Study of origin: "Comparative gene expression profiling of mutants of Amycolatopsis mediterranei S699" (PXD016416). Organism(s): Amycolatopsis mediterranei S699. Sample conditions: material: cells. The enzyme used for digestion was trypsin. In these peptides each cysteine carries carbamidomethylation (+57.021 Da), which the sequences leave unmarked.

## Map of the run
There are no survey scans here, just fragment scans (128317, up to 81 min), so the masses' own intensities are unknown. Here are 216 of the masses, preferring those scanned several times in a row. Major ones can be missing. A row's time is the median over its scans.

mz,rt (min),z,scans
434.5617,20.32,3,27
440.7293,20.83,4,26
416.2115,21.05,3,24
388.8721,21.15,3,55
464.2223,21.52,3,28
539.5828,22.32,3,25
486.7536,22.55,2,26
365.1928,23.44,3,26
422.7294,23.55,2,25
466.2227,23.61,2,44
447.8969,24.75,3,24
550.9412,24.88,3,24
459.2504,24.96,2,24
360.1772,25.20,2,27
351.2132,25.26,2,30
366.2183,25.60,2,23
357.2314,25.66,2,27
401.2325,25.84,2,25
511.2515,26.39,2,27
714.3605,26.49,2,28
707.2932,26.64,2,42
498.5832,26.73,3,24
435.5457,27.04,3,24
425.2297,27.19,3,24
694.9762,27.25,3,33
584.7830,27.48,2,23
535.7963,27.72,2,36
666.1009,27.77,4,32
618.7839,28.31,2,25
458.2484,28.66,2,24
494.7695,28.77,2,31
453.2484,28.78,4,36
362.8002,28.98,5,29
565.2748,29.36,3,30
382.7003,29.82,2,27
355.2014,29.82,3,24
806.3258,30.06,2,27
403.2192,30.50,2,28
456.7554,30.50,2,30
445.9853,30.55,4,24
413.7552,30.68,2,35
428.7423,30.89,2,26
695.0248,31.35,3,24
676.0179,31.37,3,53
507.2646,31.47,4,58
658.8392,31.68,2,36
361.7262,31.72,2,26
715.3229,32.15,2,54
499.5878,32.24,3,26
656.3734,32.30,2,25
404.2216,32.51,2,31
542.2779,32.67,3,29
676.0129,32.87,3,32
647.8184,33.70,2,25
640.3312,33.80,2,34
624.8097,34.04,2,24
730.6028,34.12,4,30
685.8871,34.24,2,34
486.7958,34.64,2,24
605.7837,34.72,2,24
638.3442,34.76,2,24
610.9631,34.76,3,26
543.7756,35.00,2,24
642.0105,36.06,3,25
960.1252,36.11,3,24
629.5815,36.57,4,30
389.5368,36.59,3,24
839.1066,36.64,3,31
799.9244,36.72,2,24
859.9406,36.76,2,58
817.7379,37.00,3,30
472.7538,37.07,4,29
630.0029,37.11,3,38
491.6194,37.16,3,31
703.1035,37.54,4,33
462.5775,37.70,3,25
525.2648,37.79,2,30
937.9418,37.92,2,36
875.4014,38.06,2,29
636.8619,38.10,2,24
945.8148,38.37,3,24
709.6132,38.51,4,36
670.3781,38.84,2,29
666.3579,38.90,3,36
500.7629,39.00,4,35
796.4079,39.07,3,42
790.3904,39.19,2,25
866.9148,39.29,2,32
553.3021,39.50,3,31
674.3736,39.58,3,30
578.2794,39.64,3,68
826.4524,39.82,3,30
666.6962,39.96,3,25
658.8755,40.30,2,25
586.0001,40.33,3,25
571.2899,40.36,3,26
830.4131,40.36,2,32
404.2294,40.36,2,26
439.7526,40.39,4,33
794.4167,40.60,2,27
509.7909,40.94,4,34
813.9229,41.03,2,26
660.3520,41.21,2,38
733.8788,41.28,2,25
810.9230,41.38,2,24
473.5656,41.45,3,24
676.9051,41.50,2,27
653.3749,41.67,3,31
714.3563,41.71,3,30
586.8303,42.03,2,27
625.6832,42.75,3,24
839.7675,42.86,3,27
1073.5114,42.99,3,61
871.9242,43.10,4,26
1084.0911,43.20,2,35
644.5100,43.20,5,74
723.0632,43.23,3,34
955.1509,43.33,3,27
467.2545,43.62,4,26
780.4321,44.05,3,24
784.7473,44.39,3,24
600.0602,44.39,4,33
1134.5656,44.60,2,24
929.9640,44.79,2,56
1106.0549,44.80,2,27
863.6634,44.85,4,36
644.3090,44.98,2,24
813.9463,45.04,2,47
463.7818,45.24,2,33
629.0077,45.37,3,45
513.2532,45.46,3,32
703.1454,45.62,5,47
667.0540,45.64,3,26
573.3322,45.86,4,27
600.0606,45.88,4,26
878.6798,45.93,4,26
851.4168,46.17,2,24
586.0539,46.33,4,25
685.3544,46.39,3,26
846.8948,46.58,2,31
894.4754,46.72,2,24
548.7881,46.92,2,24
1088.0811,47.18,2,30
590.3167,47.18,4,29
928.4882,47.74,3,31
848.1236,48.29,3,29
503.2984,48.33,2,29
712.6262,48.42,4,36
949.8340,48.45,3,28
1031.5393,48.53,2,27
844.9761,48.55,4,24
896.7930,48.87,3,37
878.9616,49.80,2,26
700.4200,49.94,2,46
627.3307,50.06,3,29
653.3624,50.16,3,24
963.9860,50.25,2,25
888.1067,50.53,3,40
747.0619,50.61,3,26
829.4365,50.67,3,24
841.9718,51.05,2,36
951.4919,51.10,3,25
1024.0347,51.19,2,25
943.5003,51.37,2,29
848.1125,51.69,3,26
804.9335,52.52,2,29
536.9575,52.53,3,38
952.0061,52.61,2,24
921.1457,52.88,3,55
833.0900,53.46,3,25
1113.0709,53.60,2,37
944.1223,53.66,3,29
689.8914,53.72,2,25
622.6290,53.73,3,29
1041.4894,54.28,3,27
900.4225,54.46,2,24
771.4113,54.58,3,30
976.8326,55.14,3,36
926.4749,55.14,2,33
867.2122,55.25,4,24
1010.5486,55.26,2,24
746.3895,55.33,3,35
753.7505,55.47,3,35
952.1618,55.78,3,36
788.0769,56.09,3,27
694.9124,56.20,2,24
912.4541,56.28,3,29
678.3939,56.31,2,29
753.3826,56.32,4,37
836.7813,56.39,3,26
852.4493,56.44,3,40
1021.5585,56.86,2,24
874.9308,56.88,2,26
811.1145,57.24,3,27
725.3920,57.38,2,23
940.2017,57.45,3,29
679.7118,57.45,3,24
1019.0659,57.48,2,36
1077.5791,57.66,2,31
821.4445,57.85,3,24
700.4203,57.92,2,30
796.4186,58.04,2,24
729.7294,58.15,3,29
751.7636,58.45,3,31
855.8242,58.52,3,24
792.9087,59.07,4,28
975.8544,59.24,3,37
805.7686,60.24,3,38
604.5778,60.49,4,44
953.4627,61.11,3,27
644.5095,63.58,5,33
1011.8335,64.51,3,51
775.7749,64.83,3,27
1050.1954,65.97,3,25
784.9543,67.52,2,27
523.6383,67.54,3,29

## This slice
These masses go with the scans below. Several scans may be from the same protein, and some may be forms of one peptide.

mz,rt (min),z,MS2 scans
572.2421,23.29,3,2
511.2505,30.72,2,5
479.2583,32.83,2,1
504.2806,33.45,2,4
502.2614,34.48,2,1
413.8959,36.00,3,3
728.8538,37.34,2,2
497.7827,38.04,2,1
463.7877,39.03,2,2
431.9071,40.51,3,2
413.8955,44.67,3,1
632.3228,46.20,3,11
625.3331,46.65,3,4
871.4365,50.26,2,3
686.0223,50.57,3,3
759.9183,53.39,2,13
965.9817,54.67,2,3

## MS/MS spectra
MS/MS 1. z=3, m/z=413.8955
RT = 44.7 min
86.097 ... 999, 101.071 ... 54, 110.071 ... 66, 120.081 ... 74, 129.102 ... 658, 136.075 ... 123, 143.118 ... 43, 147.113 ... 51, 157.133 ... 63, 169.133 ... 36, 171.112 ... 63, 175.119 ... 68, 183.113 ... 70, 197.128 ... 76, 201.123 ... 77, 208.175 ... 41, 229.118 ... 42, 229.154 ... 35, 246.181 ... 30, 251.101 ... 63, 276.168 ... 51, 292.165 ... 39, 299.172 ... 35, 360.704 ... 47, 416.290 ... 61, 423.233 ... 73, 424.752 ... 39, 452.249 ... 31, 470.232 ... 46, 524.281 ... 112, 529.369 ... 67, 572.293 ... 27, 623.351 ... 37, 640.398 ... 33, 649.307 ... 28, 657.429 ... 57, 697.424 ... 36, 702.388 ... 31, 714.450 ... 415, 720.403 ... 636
Candidates, best first: {"LDYKPVTFTR": "99%"}
Protein: Succinate dehydrogenase flavoprotein subunit (sdhA, A0A9R0U6C3)
Ion assignments: imm. L/I (86.097); imm. F (120.081); imm. Y (136.075); PV-CO internal (169.133); y(1) (175.119); PV internal (197.128); a(2) (201.123); b(2) (229.118); y(2) (276.168); YK internal (292.165); y(6) 2+ (360.704); y(3) (423.233); y(7) 2+ (424.752); y(4) (524.281); y(5) (623.351); y(6)-H2O (702.388); y(6) (720.403)

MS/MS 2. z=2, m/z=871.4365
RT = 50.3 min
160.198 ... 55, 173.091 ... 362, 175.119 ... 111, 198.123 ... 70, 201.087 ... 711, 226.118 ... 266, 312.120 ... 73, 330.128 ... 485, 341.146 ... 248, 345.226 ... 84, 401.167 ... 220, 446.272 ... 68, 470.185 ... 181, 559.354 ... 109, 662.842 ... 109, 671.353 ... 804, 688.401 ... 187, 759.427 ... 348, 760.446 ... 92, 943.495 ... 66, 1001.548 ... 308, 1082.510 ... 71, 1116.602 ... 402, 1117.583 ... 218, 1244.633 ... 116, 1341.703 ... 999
Candidates, best first: {"AEEAPQDELAELTGIR": "99%"}
Protein: DUF2017 domain-containing protein (RAM_39645, A0A9R0P4W8)
Ion assignments: a(2) (173.091); y(1) (175.119); PQ-CO internal (198.123); b(2) (201.087); PQ internal (226.118); b(3)-H2O (312.120); b(3) (330.128); PQD internal (341.146); y(3) (345.226); b(4) (401.167); y(4) (446.272); PQDE internal (470.185); y(5) (559.354); y(12)-NH3 2+ (662.842); y(12) 2+ (671.353); y(6) (688.401); y(7) (759.427); y(9) (1001.548); y(10) (1116.602); y(11) (1244.633); y(12) (1341.703)

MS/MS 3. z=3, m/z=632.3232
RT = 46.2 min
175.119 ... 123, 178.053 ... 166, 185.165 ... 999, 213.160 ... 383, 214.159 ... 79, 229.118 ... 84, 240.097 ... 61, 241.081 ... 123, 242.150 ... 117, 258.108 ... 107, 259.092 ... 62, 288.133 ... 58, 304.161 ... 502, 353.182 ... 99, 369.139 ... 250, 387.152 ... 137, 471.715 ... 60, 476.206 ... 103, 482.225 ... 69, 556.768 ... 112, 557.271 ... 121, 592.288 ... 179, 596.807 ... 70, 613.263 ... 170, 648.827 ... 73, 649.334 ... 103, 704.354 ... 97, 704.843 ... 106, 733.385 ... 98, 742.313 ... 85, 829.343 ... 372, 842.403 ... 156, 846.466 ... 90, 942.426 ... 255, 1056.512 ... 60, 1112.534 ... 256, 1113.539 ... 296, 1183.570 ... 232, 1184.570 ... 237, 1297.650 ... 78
Candidates, best first: {"LVEEQLAGLLSEHGDER": "99%"}
Protein: Succinate dehydrogenase flavoprotein subunit (sdhA, A0A9R0U6C3)
Ion assignments: y(1) (175.119); a(2) (185.165); b(2) (213.160); VE internal (229.118); EQ-H2O internal (240.097); EE-H2O internal (241.081); QL internal (242.150); EQ internal (258.108); EE internal (259.092); y(2) (304.161); EEQ-H2O internal (369.139); EEQ internal (387.152); y(8) 2+ (471.715); y(4) (476.206); y(10) 2+ (556.768); y(10) 2+ isotope (557.271); y(11) 2+ (592.288); y(5) (613.263); y(12) 2+ (648.827); y(12) 2+ isotope (649.334); y(6) (742.313); y(7) (829.343); y(8) (942.426); y(10) (1112.534); y(10) isotope (1113.539); y(11) (1183.570); y(11) isotope (1184.570)

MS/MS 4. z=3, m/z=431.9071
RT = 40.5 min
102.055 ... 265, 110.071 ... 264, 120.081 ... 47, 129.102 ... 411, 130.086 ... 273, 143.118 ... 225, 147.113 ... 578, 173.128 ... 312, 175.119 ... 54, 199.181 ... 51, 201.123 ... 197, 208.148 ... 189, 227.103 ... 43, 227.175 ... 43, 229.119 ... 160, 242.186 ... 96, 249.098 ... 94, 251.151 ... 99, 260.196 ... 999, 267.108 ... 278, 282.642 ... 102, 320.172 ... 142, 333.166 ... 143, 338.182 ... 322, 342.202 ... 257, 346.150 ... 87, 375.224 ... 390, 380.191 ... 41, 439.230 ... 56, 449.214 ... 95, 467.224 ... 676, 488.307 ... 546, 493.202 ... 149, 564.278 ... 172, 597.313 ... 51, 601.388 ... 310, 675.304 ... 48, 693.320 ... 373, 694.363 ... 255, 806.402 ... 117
Candidates, best first: {"SLHEPELLDIK": "99%"}
Protein: DUF2017 domain-containing protein (RAM_39645, A0A9R0P4W8)
Ion assignments: imm. E (102.055); imm. H (110.071); y(1)-H2O (129.102); y(1)-NH3 (130.086); y(1) (147.113); a(2) (173.128); LL-CO internal (199.181); b(2) (201.123); EP internal (227.103); LL internal (227.175); LD internal (229.119); y(2)-H2O (242.186); HE-H2O internal (249.098); LH internal (251.151); y(2) (260.196); HE internal (267.108); b(5) 2+ (282.642); b(3)-H2O (320.172); b(3) (338.182); LLD internal (342.202); y(3) (375.224); LHE internal (380.191); a(4) (439.230); b(4)-H2O (449.214); b(4) (467.224); y(4) (488.307); HEPE internal (493.202); b(5) (564.278); y(5) (601.388); b(6)-H2O (675.304); b(6) (693.320); b(7) (806.402)

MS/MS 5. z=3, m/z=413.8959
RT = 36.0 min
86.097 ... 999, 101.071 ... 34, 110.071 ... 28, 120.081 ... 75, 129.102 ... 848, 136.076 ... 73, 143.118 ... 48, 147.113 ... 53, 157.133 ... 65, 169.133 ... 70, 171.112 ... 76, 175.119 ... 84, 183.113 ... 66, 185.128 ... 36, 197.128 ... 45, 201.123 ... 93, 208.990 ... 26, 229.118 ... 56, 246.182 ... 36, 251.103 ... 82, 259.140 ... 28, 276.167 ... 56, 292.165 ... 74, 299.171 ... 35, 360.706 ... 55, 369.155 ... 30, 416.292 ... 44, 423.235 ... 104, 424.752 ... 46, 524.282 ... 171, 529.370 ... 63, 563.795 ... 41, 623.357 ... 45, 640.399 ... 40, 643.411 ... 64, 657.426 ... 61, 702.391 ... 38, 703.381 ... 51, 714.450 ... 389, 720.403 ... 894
Same precursor as scan 1, but 9 min earlier. Shared peaks include scan 1's y(1), y(2), y(3), y(4), y(5), y(6), y(6) 2+ and y(7) 2+.
Candidates, best first: {"LDYKPVTFTR": "99%"}
Protein: Succinate dehydrogenase flavoprotein subunit (sdhA, A0A9R0U6C3)
Ion assignments: imm. L/I (86.097); imm. F (120.081); imm. Y (136.076); PV-CO internal (169.133); y(1) (175.119); PV internal (197.128); a(2) (201.123); b(2) (229.118); y(2)-NH3 (259.140); y(2) (276.167); YK internal (292.165); y(6) 2+ (360.706); y(3) (423.235); y(7) 2+ (424.752); y(4) (524.282); y(9) 2+ (563.795); y(5) (623.357); y(6)-H2O (702.391); y(6)-NH3 (703.381); y(6) (720.403)
Further peaks fit a co-eluting peptide: IGQLGLVK/2 at m/z 414.27, with y(1) (147.113); b(2) (171.112); y(2) (246.182); b(3) (299.171); y(5) (529.370); y(6) (657.426); y(7) (714.450)

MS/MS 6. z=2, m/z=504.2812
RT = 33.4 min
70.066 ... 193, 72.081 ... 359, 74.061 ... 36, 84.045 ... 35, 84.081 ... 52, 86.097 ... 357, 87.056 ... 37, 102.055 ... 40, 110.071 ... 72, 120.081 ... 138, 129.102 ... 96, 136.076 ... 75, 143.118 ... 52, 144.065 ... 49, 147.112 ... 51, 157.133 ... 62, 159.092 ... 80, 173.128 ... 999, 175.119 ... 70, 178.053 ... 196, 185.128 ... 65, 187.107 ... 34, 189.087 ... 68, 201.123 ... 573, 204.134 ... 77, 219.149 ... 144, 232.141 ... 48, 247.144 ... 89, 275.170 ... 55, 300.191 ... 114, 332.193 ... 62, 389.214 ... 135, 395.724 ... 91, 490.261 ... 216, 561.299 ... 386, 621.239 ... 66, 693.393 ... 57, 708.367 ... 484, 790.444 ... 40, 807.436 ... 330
Candidates, best first: {"SIVFATGGAGK": "99%"}
Protein: Succinate dehydrogenase flavoprotein subunit (sdhA, A0A9R0U6C3)
Ion assignments: imm. V (72.081); imm. T (74.061); imm. K-NH3 (84.081); imm. L/I (86.097); imm. F (120.081); y(1)-H2O (129.102); y(1) (147.112); a(2) (173.128); y(2)-NH3 (187.107); b(2) (201.123); y(2) (204.134); VF-CO internal (219.149); VF internal (247.144); y(3) (275.170); b(3) (300.191); y(4) (332.193); y(5) (389.214); y(6) (490.261); y(7) (561.299); y(8) (708.367); y(9) (807.436)

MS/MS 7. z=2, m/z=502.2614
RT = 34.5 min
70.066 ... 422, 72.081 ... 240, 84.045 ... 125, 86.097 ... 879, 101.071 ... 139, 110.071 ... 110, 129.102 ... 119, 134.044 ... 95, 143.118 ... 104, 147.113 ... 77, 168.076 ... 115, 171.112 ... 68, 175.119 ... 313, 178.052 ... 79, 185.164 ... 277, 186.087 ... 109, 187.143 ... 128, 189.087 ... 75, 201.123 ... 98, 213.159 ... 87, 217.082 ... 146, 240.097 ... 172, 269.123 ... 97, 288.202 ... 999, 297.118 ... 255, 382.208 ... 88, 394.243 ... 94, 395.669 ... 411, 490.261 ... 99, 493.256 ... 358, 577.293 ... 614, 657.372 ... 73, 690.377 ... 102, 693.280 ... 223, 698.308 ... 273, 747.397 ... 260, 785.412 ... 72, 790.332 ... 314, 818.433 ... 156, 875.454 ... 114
Candidates, best first: {"QGAGLSSDIR": "99%"}
Protein: Succinate dehydrogenase flavoprotein subunit (sdhA, A0A9R0U6C3)
Ion assignments: imm. Q-NH3 (84.045); imm. L/I (86.097); a(1) (101.071); GL-CO internal (143.118); b(2)-H2O (168.076); GL internal (171.112); y(1) (175.119); b(2) (186.087); LS internal (201.123); b(3)-NH3 (240.097); y(2) (288.202); b(4)-NH3 (297.118); y(4) (490.261); parent-H2O 2+ (493.256); y(5) (577.293); y(6) (690.377); b(8)-H2O (698.308); y(7) (747.397); y(8) (818.433); y(9) (875.454)

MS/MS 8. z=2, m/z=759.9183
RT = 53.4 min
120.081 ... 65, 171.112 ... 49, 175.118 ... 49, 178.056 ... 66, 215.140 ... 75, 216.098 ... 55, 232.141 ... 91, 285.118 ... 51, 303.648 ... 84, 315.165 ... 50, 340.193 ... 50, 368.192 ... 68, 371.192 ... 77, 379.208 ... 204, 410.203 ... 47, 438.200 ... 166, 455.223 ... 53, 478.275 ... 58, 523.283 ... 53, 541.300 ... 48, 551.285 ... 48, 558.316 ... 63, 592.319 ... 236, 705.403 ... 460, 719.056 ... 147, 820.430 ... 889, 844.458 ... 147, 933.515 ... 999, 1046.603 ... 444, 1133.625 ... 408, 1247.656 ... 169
Candidates, best first: {"LGTNSLLDINVFGR": "99%"}
Protein: Succinate dehydrogenase flavoprotein subunit (sdhA, A0A9R0U6C3)
Ion assignments: imm. F (120.081); b(2) (171.112); y(1) (175.118); TN internal (216.098); y(2) (232.141); NSL internal (315.165); b(4)-H2O (368.192); y(3) (379.208); b(5)-H2O (455.223); y(4) (478.275); y(10)-H2O 2+ (558.316); y(5) (592.319); y(6) (705.403); y(7) (820.430); y(8) (933.515); y(9) (1046.603); y(10) (1133.625)

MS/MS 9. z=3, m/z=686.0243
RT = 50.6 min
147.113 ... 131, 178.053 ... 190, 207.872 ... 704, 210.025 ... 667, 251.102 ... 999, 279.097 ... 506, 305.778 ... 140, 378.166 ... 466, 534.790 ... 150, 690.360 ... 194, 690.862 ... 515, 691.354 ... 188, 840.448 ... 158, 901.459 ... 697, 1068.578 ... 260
Candidates, best first: {"DYVVLDVTHIPEETLNAK": "90%"}
Protein: Succinate dehydrogenase flavoprotein subunit (sdhA, A0A9R0U6C3)
Ion assignments: y(1) (147.113); a(2) (251.102); b(2) (279.097); b(3) (378.166); b(12) 2+ (691.354); y(8) (901.459)

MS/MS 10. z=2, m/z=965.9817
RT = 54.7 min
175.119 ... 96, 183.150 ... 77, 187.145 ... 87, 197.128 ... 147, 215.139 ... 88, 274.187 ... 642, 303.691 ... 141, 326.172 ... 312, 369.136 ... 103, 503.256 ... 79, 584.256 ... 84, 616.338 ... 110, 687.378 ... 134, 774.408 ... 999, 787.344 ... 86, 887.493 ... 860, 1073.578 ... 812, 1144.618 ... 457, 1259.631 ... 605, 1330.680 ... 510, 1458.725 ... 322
Candidates, best first: {"LTEEQADAWLSALNDVR": "99%"}
Protein: DUF2017 domain-containing protein (RAM_39645, A0A9R0P4W8)
Ion assignments: y(1) (175.119); a(2) (187.145); b(2)-H2O (197.128); b(2) (215.139); y(2) (274.187); b(3)-H2O (326.172); y(4) (503.256); b(5)-NH3 (584.256); y(5) (616.338); y(6) (687.378); y(7) (774.408); b(7) (787.344); y(8) (887.493); y(9) (1073.578); y(10) (1144.618); y(11) (1259.631); y(12) (1330.680); y(13) (1458.725)

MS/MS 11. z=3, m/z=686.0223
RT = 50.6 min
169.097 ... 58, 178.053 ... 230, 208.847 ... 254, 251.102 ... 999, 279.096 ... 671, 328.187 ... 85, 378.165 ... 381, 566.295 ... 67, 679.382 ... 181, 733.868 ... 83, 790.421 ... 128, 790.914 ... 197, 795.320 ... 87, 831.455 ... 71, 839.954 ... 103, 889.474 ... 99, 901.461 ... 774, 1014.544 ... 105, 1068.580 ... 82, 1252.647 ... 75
Same precursor as scan 9 and at about the same time. The peaks in common include that scan's b(2), b(3) and y(8).
Candidates, best first: {"DYVVLDVTHIPEETLNAK": "90%"}
Protein: Succinate dehydrogenase flavoprotein subunit (sdhA, A0A9R0U6C3)
Ion assignments: a(2) (251.102); b(2) (279.096); VLD internal (328.187); b(3) (378.165); y(13) 2+ (733.868); y(14) 2+ (790.421); y(15) 2+ (839.954); y(16) 2+ (889.474); y(8) (901.461); y(9) (1014.544); b(11) (1252.647)

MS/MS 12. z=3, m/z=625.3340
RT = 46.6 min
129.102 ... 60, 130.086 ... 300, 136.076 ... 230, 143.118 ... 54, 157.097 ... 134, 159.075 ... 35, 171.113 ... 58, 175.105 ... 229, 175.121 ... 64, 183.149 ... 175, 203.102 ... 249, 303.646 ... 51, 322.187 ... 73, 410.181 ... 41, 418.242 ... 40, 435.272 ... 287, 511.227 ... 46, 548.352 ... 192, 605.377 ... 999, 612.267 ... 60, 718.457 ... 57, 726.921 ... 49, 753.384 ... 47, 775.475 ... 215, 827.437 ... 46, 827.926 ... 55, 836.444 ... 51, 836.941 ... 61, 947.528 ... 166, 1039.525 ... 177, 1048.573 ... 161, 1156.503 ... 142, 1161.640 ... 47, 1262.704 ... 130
Candidates, best first: {"TTSNAHTLTGDGLGIIFR": "99%"}
Protein: Succinate dehydrogenase flavoprotein subunit (sdhA, A0A9R0U6C3)
Ion assignments: GL-CO internal (143.118); TG internal (159.075); GL internal (171.113); a(2) (175.105); y(1) (175.121); b(2) (203.102); y(2) (322.187); y(3)-NH3 (418.242); y(3) (435.272); y(4) (548.352); y(5) (605.377); b(6) (612.267); y(6) (718.457); y(7) (775.475); y(16)-H2O 2+ (827.437); y(16)-NH3 2+ (827.926); y(16) 2+ (836.444); y(16) 2+ isotope (836.941); y(9) (947.528); y(10) (1048.573); b(12) (1156.503); y(11) (1161.640); y(12) (1262.704)

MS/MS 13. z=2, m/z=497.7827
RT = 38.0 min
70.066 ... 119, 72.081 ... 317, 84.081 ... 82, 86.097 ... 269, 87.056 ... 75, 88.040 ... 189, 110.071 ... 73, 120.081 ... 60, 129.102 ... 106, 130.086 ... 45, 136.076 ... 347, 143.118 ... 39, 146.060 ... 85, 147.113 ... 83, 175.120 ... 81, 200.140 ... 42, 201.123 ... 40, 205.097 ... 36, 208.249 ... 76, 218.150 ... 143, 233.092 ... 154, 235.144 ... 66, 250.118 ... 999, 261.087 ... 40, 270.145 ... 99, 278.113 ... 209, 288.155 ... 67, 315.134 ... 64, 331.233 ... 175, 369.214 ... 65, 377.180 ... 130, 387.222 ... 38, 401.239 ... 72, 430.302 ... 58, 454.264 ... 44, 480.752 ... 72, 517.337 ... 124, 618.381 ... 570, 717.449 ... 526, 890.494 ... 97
Candidates, best first: {"NYVTSVLAK": "99%"}
Protein: Two-component system response regulator (RAM_00845, A0A9R0U5L7)
Ion assignments: imm. V (72.081); imm. K-NH3 (84.081); imm. L/I (86.097); a(1) (87.056); y(1)-H2O (129.102); y(1)-NH3 (130.086); imm. Y (136.076); y(1) (147.113); y(2)-H2O (200.140); y(2)-NH3 (201.123); y(2) (218.150); a(2) (250.118); b(2)-NH3 (261.087); VTS-H2O internal (270.145); b(2) (278.113); VTS internal (288.155); y(3) (331.233); b(3) (377.180); VTSV internal (387.222); TSVL internal (401.239); y(4) (430.302); y(5) (517.337); y(6) (618.381); y(7) (717.449)

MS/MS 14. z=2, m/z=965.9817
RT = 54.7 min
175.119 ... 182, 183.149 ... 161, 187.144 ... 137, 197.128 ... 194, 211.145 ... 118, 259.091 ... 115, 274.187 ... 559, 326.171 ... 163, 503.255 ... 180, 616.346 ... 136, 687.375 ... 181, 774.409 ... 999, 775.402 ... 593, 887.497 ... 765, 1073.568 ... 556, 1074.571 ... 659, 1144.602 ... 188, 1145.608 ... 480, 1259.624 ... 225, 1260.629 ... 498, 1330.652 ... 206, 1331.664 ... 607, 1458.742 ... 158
The same precursor as scan 10 and at about the same time. Recurring here: scan 10's y(6), y(7), y(8), y(9), y(10), y(11), y(12) and y(13).
Candidates, best first: {"LTEEQADAWLSALNDVR": "99%"}
Protein: DUF2017 domain-containing protein (RAM_39645, A0A9R0P4W8)
Ion assignments: y(1) (175.119); a(2) (187.144); b(2)-H2O (197.128); EE internal (259.091); y(2) (274.187); b(3)-H2O (326.171); y(4) (503.255); y(5) (616.346); y(6) (687.375); y(7) (774.409); y(8) (887.497); y(9) (1073.568); y(9) isotope (1074.571); y(10) (1144.602); y(11) (1259.624); y(12) (1330.652); y(13) (1458.742)

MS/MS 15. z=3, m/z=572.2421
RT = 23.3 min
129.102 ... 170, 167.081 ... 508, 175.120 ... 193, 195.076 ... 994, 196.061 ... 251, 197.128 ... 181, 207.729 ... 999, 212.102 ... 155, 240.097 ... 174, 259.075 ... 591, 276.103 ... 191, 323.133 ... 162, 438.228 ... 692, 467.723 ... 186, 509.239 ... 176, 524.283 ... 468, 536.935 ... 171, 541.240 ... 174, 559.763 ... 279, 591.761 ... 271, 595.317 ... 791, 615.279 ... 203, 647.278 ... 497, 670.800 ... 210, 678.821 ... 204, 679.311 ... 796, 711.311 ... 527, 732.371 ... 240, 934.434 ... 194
Candidates, best first: {"EM(+15.99)QQTM(+15.99)DSHASVYR": "99%"}
Protein: Succinate dehydrogenase flavoprotein subunit (sdhA, A0A9R0U6C3)
Ion assignments: y(1) (175.120); b(2)-H2O (259.075); y(8) 2+ (467.723); y(9)-CH4SO 2+ (509.239); y(4) (524.283); y(9) 2+ (541.240); y(10)-CH4SO 2+ (559.763); y(10) 2+ (591.761); y(5) (595.317); y(11)-NH3 2+ (647.278); y(12)-NH3 2+ (711.311); y(6) (732.371); y(8) (934.434)

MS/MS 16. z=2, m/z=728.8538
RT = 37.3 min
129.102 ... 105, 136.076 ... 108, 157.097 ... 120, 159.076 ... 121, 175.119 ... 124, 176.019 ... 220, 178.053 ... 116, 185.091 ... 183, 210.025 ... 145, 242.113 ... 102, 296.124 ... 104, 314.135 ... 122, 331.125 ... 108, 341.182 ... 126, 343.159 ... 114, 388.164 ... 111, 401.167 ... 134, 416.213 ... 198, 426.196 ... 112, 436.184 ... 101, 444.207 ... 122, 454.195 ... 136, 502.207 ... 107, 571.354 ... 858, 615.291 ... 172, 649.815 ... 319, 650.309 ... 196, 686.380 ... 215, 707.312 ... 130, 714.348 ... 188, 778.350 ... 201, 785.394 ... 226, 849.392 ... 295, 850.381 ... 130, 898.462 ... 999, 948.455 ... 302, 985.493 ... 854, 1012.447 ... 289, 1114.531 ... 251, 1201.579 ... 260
Candidates, best first: {"TGPSESPDDPVLSR": "90%"}
Protein: DUF2017 domain-containing protein (RAM_39645, A0A9R0P4W8)
Ion assignments: PS-CO internal (157.097); b(2) (159.076); y(1) (175.119); PS internal (185.091); GPS internal (242.113); PSE-H2O internal (296.124); PSE internal (314.135); b(4) (343.159); PSES internal (401.167); b(5)-H2O (454.195); y(5) (571.354); y(12) 2+ (649.815); y(6) (686.380); y(8) (898.462); y(9) (985.493); y(10) (1114.531); y(11) (1201.579)
Further peaks fit a co-eluting peptide: TGDGLYAAADQM(+15.99)AR/2 at m/z 728.33, with b(4) (331.125); b(5) (444.207); y(6) (707.312); y(7) (778.350); y(8) (849.392); y(9) (1012.447)

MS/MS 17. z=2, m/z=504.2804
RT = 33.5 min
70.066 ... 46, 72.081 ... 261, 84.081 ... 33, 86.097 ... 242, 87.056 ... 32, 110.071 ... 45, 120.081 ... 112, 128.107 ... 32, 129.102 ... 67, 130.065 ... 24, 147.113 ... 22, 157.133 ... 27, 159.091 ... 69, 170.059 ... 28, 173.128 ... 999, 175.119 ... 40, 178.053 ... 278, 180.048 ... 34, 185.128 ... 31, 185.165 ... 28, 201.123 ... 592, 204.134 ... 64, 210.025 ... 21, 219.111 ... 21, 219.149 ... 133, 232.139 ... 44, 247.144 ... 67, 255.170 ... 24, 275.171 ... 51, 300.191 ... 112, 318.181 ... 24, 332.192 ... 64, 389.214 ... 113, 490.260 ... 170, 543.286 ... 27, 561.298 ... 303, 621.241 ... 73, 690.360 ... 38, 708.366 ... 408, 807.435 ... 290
The same precursor as scan 6 and at about the same time. The peaks in common include that scan's y(2), y(3), y(4), y(5), y(6), y(7), y(8) and y(9).
Candidates, best first: {"SIVFATGGAGK": "99%"}
Protein: Succinate dehydrogenase flavoprotein subunit (sdhA, A0A9R0U6C3)
Ion assignments: imm. V (72.081); imm. K-NH3 (84.081); imm. L/I (86.097); imm. F (120.081); y(1)-H2O (129.102); y(1) (147.113); a(2) (173.128); b(2) (201.123); y(2) (204.134); FA internal (219.111); VF-CO internal (219.149); VF internal (247.144); y(3) (275.171); b(3) (300.191); VFA internal (318.181); y(4) (332.192); y(5) (389.214); y(6) (490.260); y(7)-H2O (543.286); y(7) (561.298); y(8)-H2O (690.360); y(8) (708.366); y(9) (807.435)

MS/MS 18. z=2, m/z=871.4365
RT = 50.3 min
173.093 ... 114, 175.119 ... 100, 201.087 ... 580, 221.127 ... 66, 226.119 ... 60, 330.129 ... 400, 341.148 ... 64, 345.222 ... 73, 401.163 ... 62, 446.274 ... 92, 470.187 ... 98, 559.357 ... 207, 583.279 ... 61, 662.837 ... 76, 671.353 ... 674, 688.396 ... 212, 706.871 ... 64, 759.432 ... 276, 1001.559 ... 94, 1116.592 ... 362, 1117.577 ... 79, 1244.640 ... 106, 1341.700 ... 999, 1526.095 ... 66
The same precursor as scan 2 and at about the same time. Shared peaks include that scan's y(5), y(6), y(7), y(9), y(10), y(11), y(12) and y(12) 2+.
Candidates, best first: {"AEEAPQDELAELTGIR": "99%"}
Protein: DUF2017 domain-containing protein (RAM_39645, A0A9R0P4W8)
Ion assignments: a(2) (173.093); y(1) (175.119); b(2) (201.087); PQ internal (226.119); b(3) (330.129); PQD internal (341.148); y(3) (345.222); b(4) (401.163); y(4) (446.274); PQDE internal (470.187); y(5) (559.357); y(12)-NH3 2+ (662.837); y(12) 2+ (671.353); y(6) (688.396); y(13) 2+ (706.871); y(7) (759.432); y(9) (1001.559); y(10) (1116.592); y(11) (1244.640); y(12) (1341.700)

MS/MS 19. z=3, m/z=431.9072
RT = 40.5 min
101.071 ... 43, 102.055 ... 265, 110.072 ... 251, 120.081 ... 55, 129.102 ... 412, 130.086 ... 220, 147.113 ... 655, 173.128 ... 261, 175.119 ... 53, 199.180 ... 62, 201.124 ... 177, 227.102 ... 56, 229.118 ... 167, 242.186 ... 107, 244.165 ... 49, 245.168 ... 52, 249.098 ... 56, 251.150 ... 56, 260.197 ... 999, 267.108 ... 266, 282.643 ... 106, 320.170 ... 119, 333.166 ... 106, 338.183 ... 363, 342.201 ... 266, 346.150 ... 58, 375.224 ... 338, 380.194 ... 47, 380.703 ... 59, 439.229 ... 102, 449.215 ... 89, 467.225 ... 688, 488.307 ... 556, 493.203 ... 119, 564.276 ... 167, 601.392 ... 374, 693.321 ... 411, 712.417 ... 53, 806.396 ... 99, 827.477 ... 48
The same precursor as scan 4 and at about the same time. Recurring here: scan 4's b(5), b(5) 2+, b(6), y(1), y(2), y(3), y(4) and y(5).
Candidates, best first: {"SLHEPELLDIK": "99%"}
Protein: DUF2017 domain-containing protein (RAM_39645, A0A9R0P4W8)
Ion assignments: imm. E (102.055); imm. H (110.072); y(1)-H2O (129.102); y(1)-NH3 (130.086); y(1) (147.113); a(2) (173.128); b(2) (201.124); EP internal (227.102); LD internal (229.118); y(2)-H2O (242.186); HE-H2O internal (249.098); LH internal (251.150); y(2) (260.197); HE internal (267.108); b(5) 2+ (282.643); b(3)-H2O (320.170); b(3) (338.183); LLD internal (342.201); y(3) (375.224); LHE internal (380.194); a(4) (439.229); b(4)-H2O (449.215); b(4) (467.225); y(4) (488.307); HEPE internal (493.203); b(5) (564.276); y(5) (601.392); b(6) (693.321); y(6)-H2O (712.417)

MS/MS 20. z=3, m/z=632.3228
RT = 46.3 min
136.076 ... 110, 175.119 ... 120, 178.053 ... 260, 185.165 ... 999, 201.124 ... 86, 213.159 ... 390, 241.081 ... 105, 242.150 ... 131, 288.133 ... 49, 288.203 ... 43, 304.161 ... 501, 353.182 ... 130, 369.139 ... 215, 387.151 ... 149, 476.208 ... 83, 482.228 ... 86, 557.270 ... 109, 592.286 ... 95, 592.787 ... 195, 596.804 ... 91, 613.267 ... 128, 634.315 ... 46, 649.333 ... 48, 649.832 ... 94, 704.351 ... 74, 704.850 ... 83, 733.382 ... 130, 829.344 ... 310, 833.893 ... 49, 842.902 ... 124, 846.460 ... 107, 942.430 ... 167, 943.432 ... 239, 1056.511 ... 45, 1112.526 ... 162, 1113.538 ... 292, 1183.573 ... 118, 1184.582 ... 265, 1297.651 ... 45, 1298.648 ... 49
Same precursor as scan 3 and at about the same time. The peaks in common include scan 3's y(2), y(4), y(5), y(7), y(8), y(10), y(11) and y(11) 2+.
Candidates, best first: {"LVEEQLAGLLSEHGDER": "99%"}
Protein: Succinate dehydrogenase flavoprotein subunit (sdhA, A0A9R0U6C3)
Ion assignments: y(1) (175.119); a(2) (185.165); LS internal (201.124); b(2) (213.159); QL internal (242.150); y(2) (304.161); EEQ-H2O internal (369.139); EEQ internal (387.151); y(4) (476.208); y(11) 2+ (592.286); y(5) (613.267); y(13)-NH3 2+ (704.351); y(13)-NH3 2+ isotope (704.850); y(7) (829.344); y(8) (942.430); y(10) (1112.526); y(11) (1183.573)

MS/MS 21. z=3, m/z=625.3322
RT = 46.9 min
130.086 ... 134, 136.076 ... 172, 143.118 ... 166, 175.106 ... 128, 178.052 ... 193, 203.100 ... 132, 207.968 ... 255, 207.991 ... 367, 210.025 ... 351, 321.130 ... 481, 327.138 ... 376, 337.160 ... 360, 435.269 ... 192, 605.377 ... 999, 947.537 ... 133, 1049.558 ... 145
Same precursor as scan 12 and at about the same time. Shared peaks include that scan's b(2), y(3), y(5) and y(9).
Candidates, best first: {"TTSNAHTLTGDGLGIIFR": "60%"}
Protein: Succinate dehydrogenase flavoprotein subunit (sdhA, A0A9R0U6C3), if the peptide is right
Ion assignments: a(2) (175.106); b(2) (203.100); y(3) (435.269); y(5) (605.377); y(9) (947.537)

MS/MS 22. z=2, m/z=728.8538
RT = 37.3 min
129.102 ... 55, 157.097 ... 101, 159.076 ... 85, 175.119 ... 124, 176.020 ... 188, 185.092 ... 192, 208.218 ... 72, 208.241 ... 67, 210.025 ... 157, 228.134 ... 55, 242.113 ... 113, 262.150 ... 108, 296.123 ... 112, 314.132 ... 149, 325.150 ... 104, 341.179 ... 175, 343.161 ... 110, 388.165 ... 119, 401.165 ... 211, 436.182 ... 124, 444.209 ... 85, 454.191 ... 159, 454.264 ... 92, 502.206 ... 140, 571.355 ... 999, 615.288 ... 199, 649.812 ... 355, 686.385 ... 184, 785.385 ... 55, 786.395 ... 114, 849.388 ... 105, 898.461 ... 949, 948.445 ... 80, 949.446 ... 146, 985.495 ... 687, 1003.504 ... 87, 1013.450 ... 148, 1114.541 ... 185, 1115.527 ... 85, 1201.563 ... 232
The same precursor as scan 16 and at about the same time. Recurring here: that scan's y(1), y(5), y(6), y(8), y(9), y(10), y(11) and y(12) 2+.
Candidates, best first: {"TGPSESPDDPVLSR": "90%"}
Protein: DUF2017 domain-containing protein (RAM_39645, A0A9R0P4W8)
Ion assignments: PS-CO internal (157.097); b(2) (159.076); y(1) (175.119); PS internal (185.092); a(3) (228.134); GPS internal (242.113); y(2) (262.150); PSE-H2O internal (296.123); PSE internal (314.132); b(4)-H2O (325.150); b(4) (343.161); PSES internal (401.165); b(5)-H2O (454.191); y(5) (571.355); y(12) 2+ (649.812); y(6) (686.385); y(8) (898.461); y(9) (985.495); y(10) (1114.541); y(11) (1201.563)

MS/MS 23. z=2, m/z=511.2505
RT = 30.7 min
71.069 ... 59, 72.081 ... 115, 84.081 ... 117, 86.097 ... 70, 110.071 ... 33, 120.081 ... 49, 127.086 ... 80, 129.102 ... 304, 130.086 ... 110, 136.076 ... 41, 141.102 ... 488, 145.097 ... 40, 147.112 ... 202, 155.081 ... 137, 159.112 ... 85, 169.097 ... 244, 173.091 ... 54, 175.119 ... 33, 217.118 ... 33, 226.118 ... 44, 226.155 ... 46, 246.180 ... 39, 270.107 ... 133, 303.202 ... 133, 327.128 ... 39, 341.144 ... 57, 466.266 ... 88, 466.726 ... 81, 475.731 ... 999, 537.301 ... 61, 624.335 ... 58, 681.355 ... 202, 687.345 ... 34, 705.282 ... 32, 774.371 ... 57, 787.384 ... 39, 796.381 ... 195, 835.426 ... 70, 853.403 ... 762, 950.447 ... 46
Candidates, best first: no confident match

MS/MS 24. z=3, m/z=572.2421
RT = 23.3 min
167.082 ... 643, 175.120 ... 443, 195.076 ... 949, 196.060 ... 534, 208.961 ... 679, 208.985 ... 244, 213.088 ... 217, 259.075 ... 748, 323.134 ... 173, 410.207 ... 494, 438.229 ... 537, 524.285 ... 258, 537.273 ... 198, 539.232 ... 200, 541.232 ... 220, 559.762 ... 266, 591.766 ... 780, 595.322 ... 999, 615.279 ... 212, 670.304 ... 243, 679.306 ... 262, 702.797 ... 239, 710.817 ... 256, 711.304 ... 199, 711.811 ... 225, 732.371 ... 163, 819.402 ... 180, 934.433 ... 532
Same precursor as scan 15 and at about the same time. Shared peaks include that scan's y(1), y(4), y(5), y(6), y(8), y(9) 2+ and y(10) 2+.
Candidates, best first: {"EM(+15.99)QQTM(+15.99)DSHASVYR": "99%"}
Protein: Succinate dehydrogenase flavoprotein subunit (sdhA, A0A9R0U6C3)
Ion assignments: y(1) (175.120); b(2)-CH4SO (213.088); b(2)-H2O (259.075); y(7) 2+ (410.207); y(4) (524.285); y(9) 2+ (541.232); y(10)-CH4SO 2+ (559.762); y(10) 2+ (591.766); y(5) (595.322); y(12)-H2O 2+ (710.817); y(12)-NH3 2+ (711.304); y(12)-NH3 2+ isotope (711.811); y(6) (732.371); y(7) (819.402); y(8) (934.433)

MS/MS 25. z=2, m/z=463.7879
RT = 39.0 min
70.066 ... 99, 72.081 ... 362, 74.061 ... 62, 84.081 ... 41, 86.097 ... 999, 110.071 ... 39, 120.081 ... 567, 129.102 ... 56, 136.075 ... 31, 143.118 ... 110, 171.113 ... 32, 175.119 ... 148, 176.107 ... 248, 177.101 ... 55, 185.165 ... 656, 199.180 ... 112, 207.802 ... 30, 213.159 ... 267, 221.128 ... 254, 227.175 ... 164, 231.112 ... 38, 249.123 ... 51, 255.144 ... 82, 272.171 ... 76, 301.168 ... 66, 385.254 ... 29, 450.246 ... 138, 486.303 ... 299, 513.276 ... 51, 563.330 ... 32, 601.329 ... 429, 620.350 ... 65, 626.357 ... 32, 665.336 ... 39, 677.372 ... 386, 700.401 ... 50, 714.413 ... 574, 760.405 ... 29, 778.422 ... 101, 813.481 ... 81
Candidates, best first: {"IVLDTLPR": "99%"}
Protein: DUF2017 domain-containing protein (RAM_39645, A0A9R0P4W8)
Ion assignments: imm. P (70.066); imm. V (72.081); imm. T (74.061); imm. L/I (86.097); y(1) (175.119); a(2) (185.165); b(2) (213.159); y(2)-NH3 (255.144); y(2) (272.171); y(5) 2+ (301.168); y(3) (385.254); y(4) (486.303); y(5) (601.329); y(6) (714.413); y(7) (813.481)
Further peaks fit a co-eluting peptide: FTGGLGAFR/2 at m/z 463.25, with b(2) (249.123); y(4) (450.246); y(5) (563.330); y(6) (620.350); y(7) (677.372); y(8) (778.422)

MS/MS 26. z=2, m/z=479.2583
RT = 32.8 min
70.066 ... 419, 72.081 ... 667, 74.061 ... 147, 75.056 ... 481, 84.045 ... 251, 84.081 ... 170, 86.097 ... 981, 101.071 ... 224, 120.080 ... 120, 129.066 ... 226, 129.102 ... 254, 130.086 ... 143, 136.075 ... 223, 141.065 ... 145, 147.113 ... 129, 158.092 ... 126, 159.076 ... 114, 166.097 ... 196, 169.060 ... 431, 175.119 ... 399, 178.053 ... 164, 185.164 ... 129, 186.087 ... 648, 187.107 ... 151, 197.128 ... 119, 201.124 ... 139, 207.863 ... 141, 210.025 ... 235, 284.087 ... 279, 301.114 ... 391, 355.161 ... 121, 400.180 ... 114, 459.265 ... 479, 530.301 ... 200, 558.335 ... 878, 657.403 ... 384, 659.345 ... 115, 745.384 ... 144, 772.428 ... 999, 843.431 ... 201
Candidates, best first: {"GQDVVNAVR": "99%"}
Protein: Two-component system response regulator (RAM_00845, A0A9R0U5L7)
Ion assignments: imm. V (72.081); imm. Q-NH3 (84.045); imm. Q (101.071); a(2) (158.092); b(2)-NH3 (169.060); y(1) (175.119); b(2) (186.087); b(3)-NH3 (284.087); b(3) (301.114); b(4) (400.180); y(4) (459.265); y(5) (558.335); y(6) (657.403); y(7) (772.428)

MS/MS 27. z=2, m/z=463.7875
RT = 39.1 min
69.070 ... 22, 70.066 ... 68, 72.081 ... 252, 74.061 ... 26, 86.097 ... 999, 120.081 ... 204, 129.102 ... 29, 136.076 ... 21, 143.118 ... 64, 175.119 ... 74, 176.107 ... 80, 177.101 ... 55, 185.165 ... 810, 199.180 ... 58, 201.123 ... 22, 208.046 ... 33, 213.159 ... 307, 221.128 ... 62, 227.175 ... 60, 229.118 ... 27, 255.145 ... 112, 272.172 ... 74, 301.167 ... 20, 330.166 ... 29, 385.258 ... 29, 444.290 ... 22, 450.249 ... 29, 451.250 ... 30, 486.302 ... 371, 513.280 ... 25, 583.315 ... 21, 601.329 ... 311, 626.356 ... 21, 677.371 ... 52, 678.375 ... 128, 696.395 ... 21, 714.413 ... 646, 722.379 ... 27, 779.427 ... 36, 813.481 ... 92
The same precursor as scan 25 and at about the same time. Recurring here: scan 25's y(1), y(2), y(3), y(4), y(5), y(5) 2+, y(6) and y(7).
Candidates, best first: {"IVLDTLPR": "99%"}
Protein: DUF2017 domain-containing protein (RAM_39645, A0A9R0P4W8)
Ion assignments: imm. P (70.066); imm. V (72.081); imm. T (74.061); imm. L/I (86.097); y(1) (175.119); a(2) (185.165); LD-CO internal (201.123); b(2) (213.159); LD internal (229.118); y(2)-NH3 (255.145); y(2) (272.172); y(5) 2+ (301.167); LDT internal (330.166); y(3) (385.258); y(4) (486.302); y(5)-H2O (583.315); y(5) (601.329); y(6) (714.413); y(7) (813.481)

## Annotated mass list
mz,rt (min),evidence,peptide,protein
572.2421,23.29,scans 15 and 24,EM(+15.99)QQTM(+15.99)DSHASVYR,sdhA
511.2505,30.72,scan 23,unknown,-
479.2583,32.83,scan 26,GQDVVNAVR,Two-component system response regulator (A0A9R0U5L7)
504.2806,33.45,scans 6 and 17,SIVFATGGAGK,sdhA
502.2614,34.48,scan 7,QGAGLSSDIR,sdhA
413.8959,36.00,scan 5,LDYKPVTFTR,sdhA
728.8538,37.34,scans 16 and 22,TGPSESPDDPVLSR,DUF2017 domain-containing protein (A0A9R0P4W8)
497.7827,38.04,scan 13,NYVTSVLAK,Two-component system response regulator (A0A9R0U5L7)
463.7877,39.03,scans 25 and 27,IVLDTLPR,DUF2017 domain-containing protein (A0A9R0P4W8)
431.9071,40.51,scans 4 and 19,SLHEPELLDIK,DUF2017 domain-containing protein (A0A9R0P4W8)
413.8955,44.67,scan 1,LDYKPVTFTR,sdhA
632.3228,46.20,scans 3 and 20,LVEEQLAGLLSEHGDER,sdhA
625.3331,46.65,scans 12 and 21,TTSNAHTLTGDGLGIIFR,sdhA
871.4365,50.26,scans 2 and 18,AEEAPQDELAELTGIR,DUF2017 domain-containing protein (A0A9R0P4W8)
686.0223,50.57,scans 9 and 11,DYVVLDVTHIPEETLNAK,sdhA
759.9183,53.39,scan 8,LGTNSLLDINVFGR,sdhA
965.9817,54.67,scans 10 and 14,LTEEQADAWLSALNDVR,DUF2017 domain-containing protein (A0A9R0P4W8)

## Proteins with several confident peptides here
- Scans 1, 3, 5, 6, 7, 8, 9, 11, 12, 15, 17, 20 and 24: 8 peptides of Succinate dehydrogenase flavoprotein subunit (sdhA, A0A9R0U6C3). These scans cover residues 198-208, 212-229, 309-326, 396-409, 434-450, 457-470 and 557-576 of its 584 residues. Scan 21 may belong here too.
- Scans 2, 4, 10, 14, 16, 18, 19, 22, 25 and 27: 5 peptides of DUF2017 domain-containing protein (RAM_39645, A0A9R0P4W8). These scans cover residues 38-67, 93-103, 109-116 and 123-139 of its 185 residues.
- Scans 13 and 26: 2 peptides of Two-component system response regulator (RAM_00845, A0A9R0U5L7). These scans cover residues 109-117 and 182-190 of its 208 residues.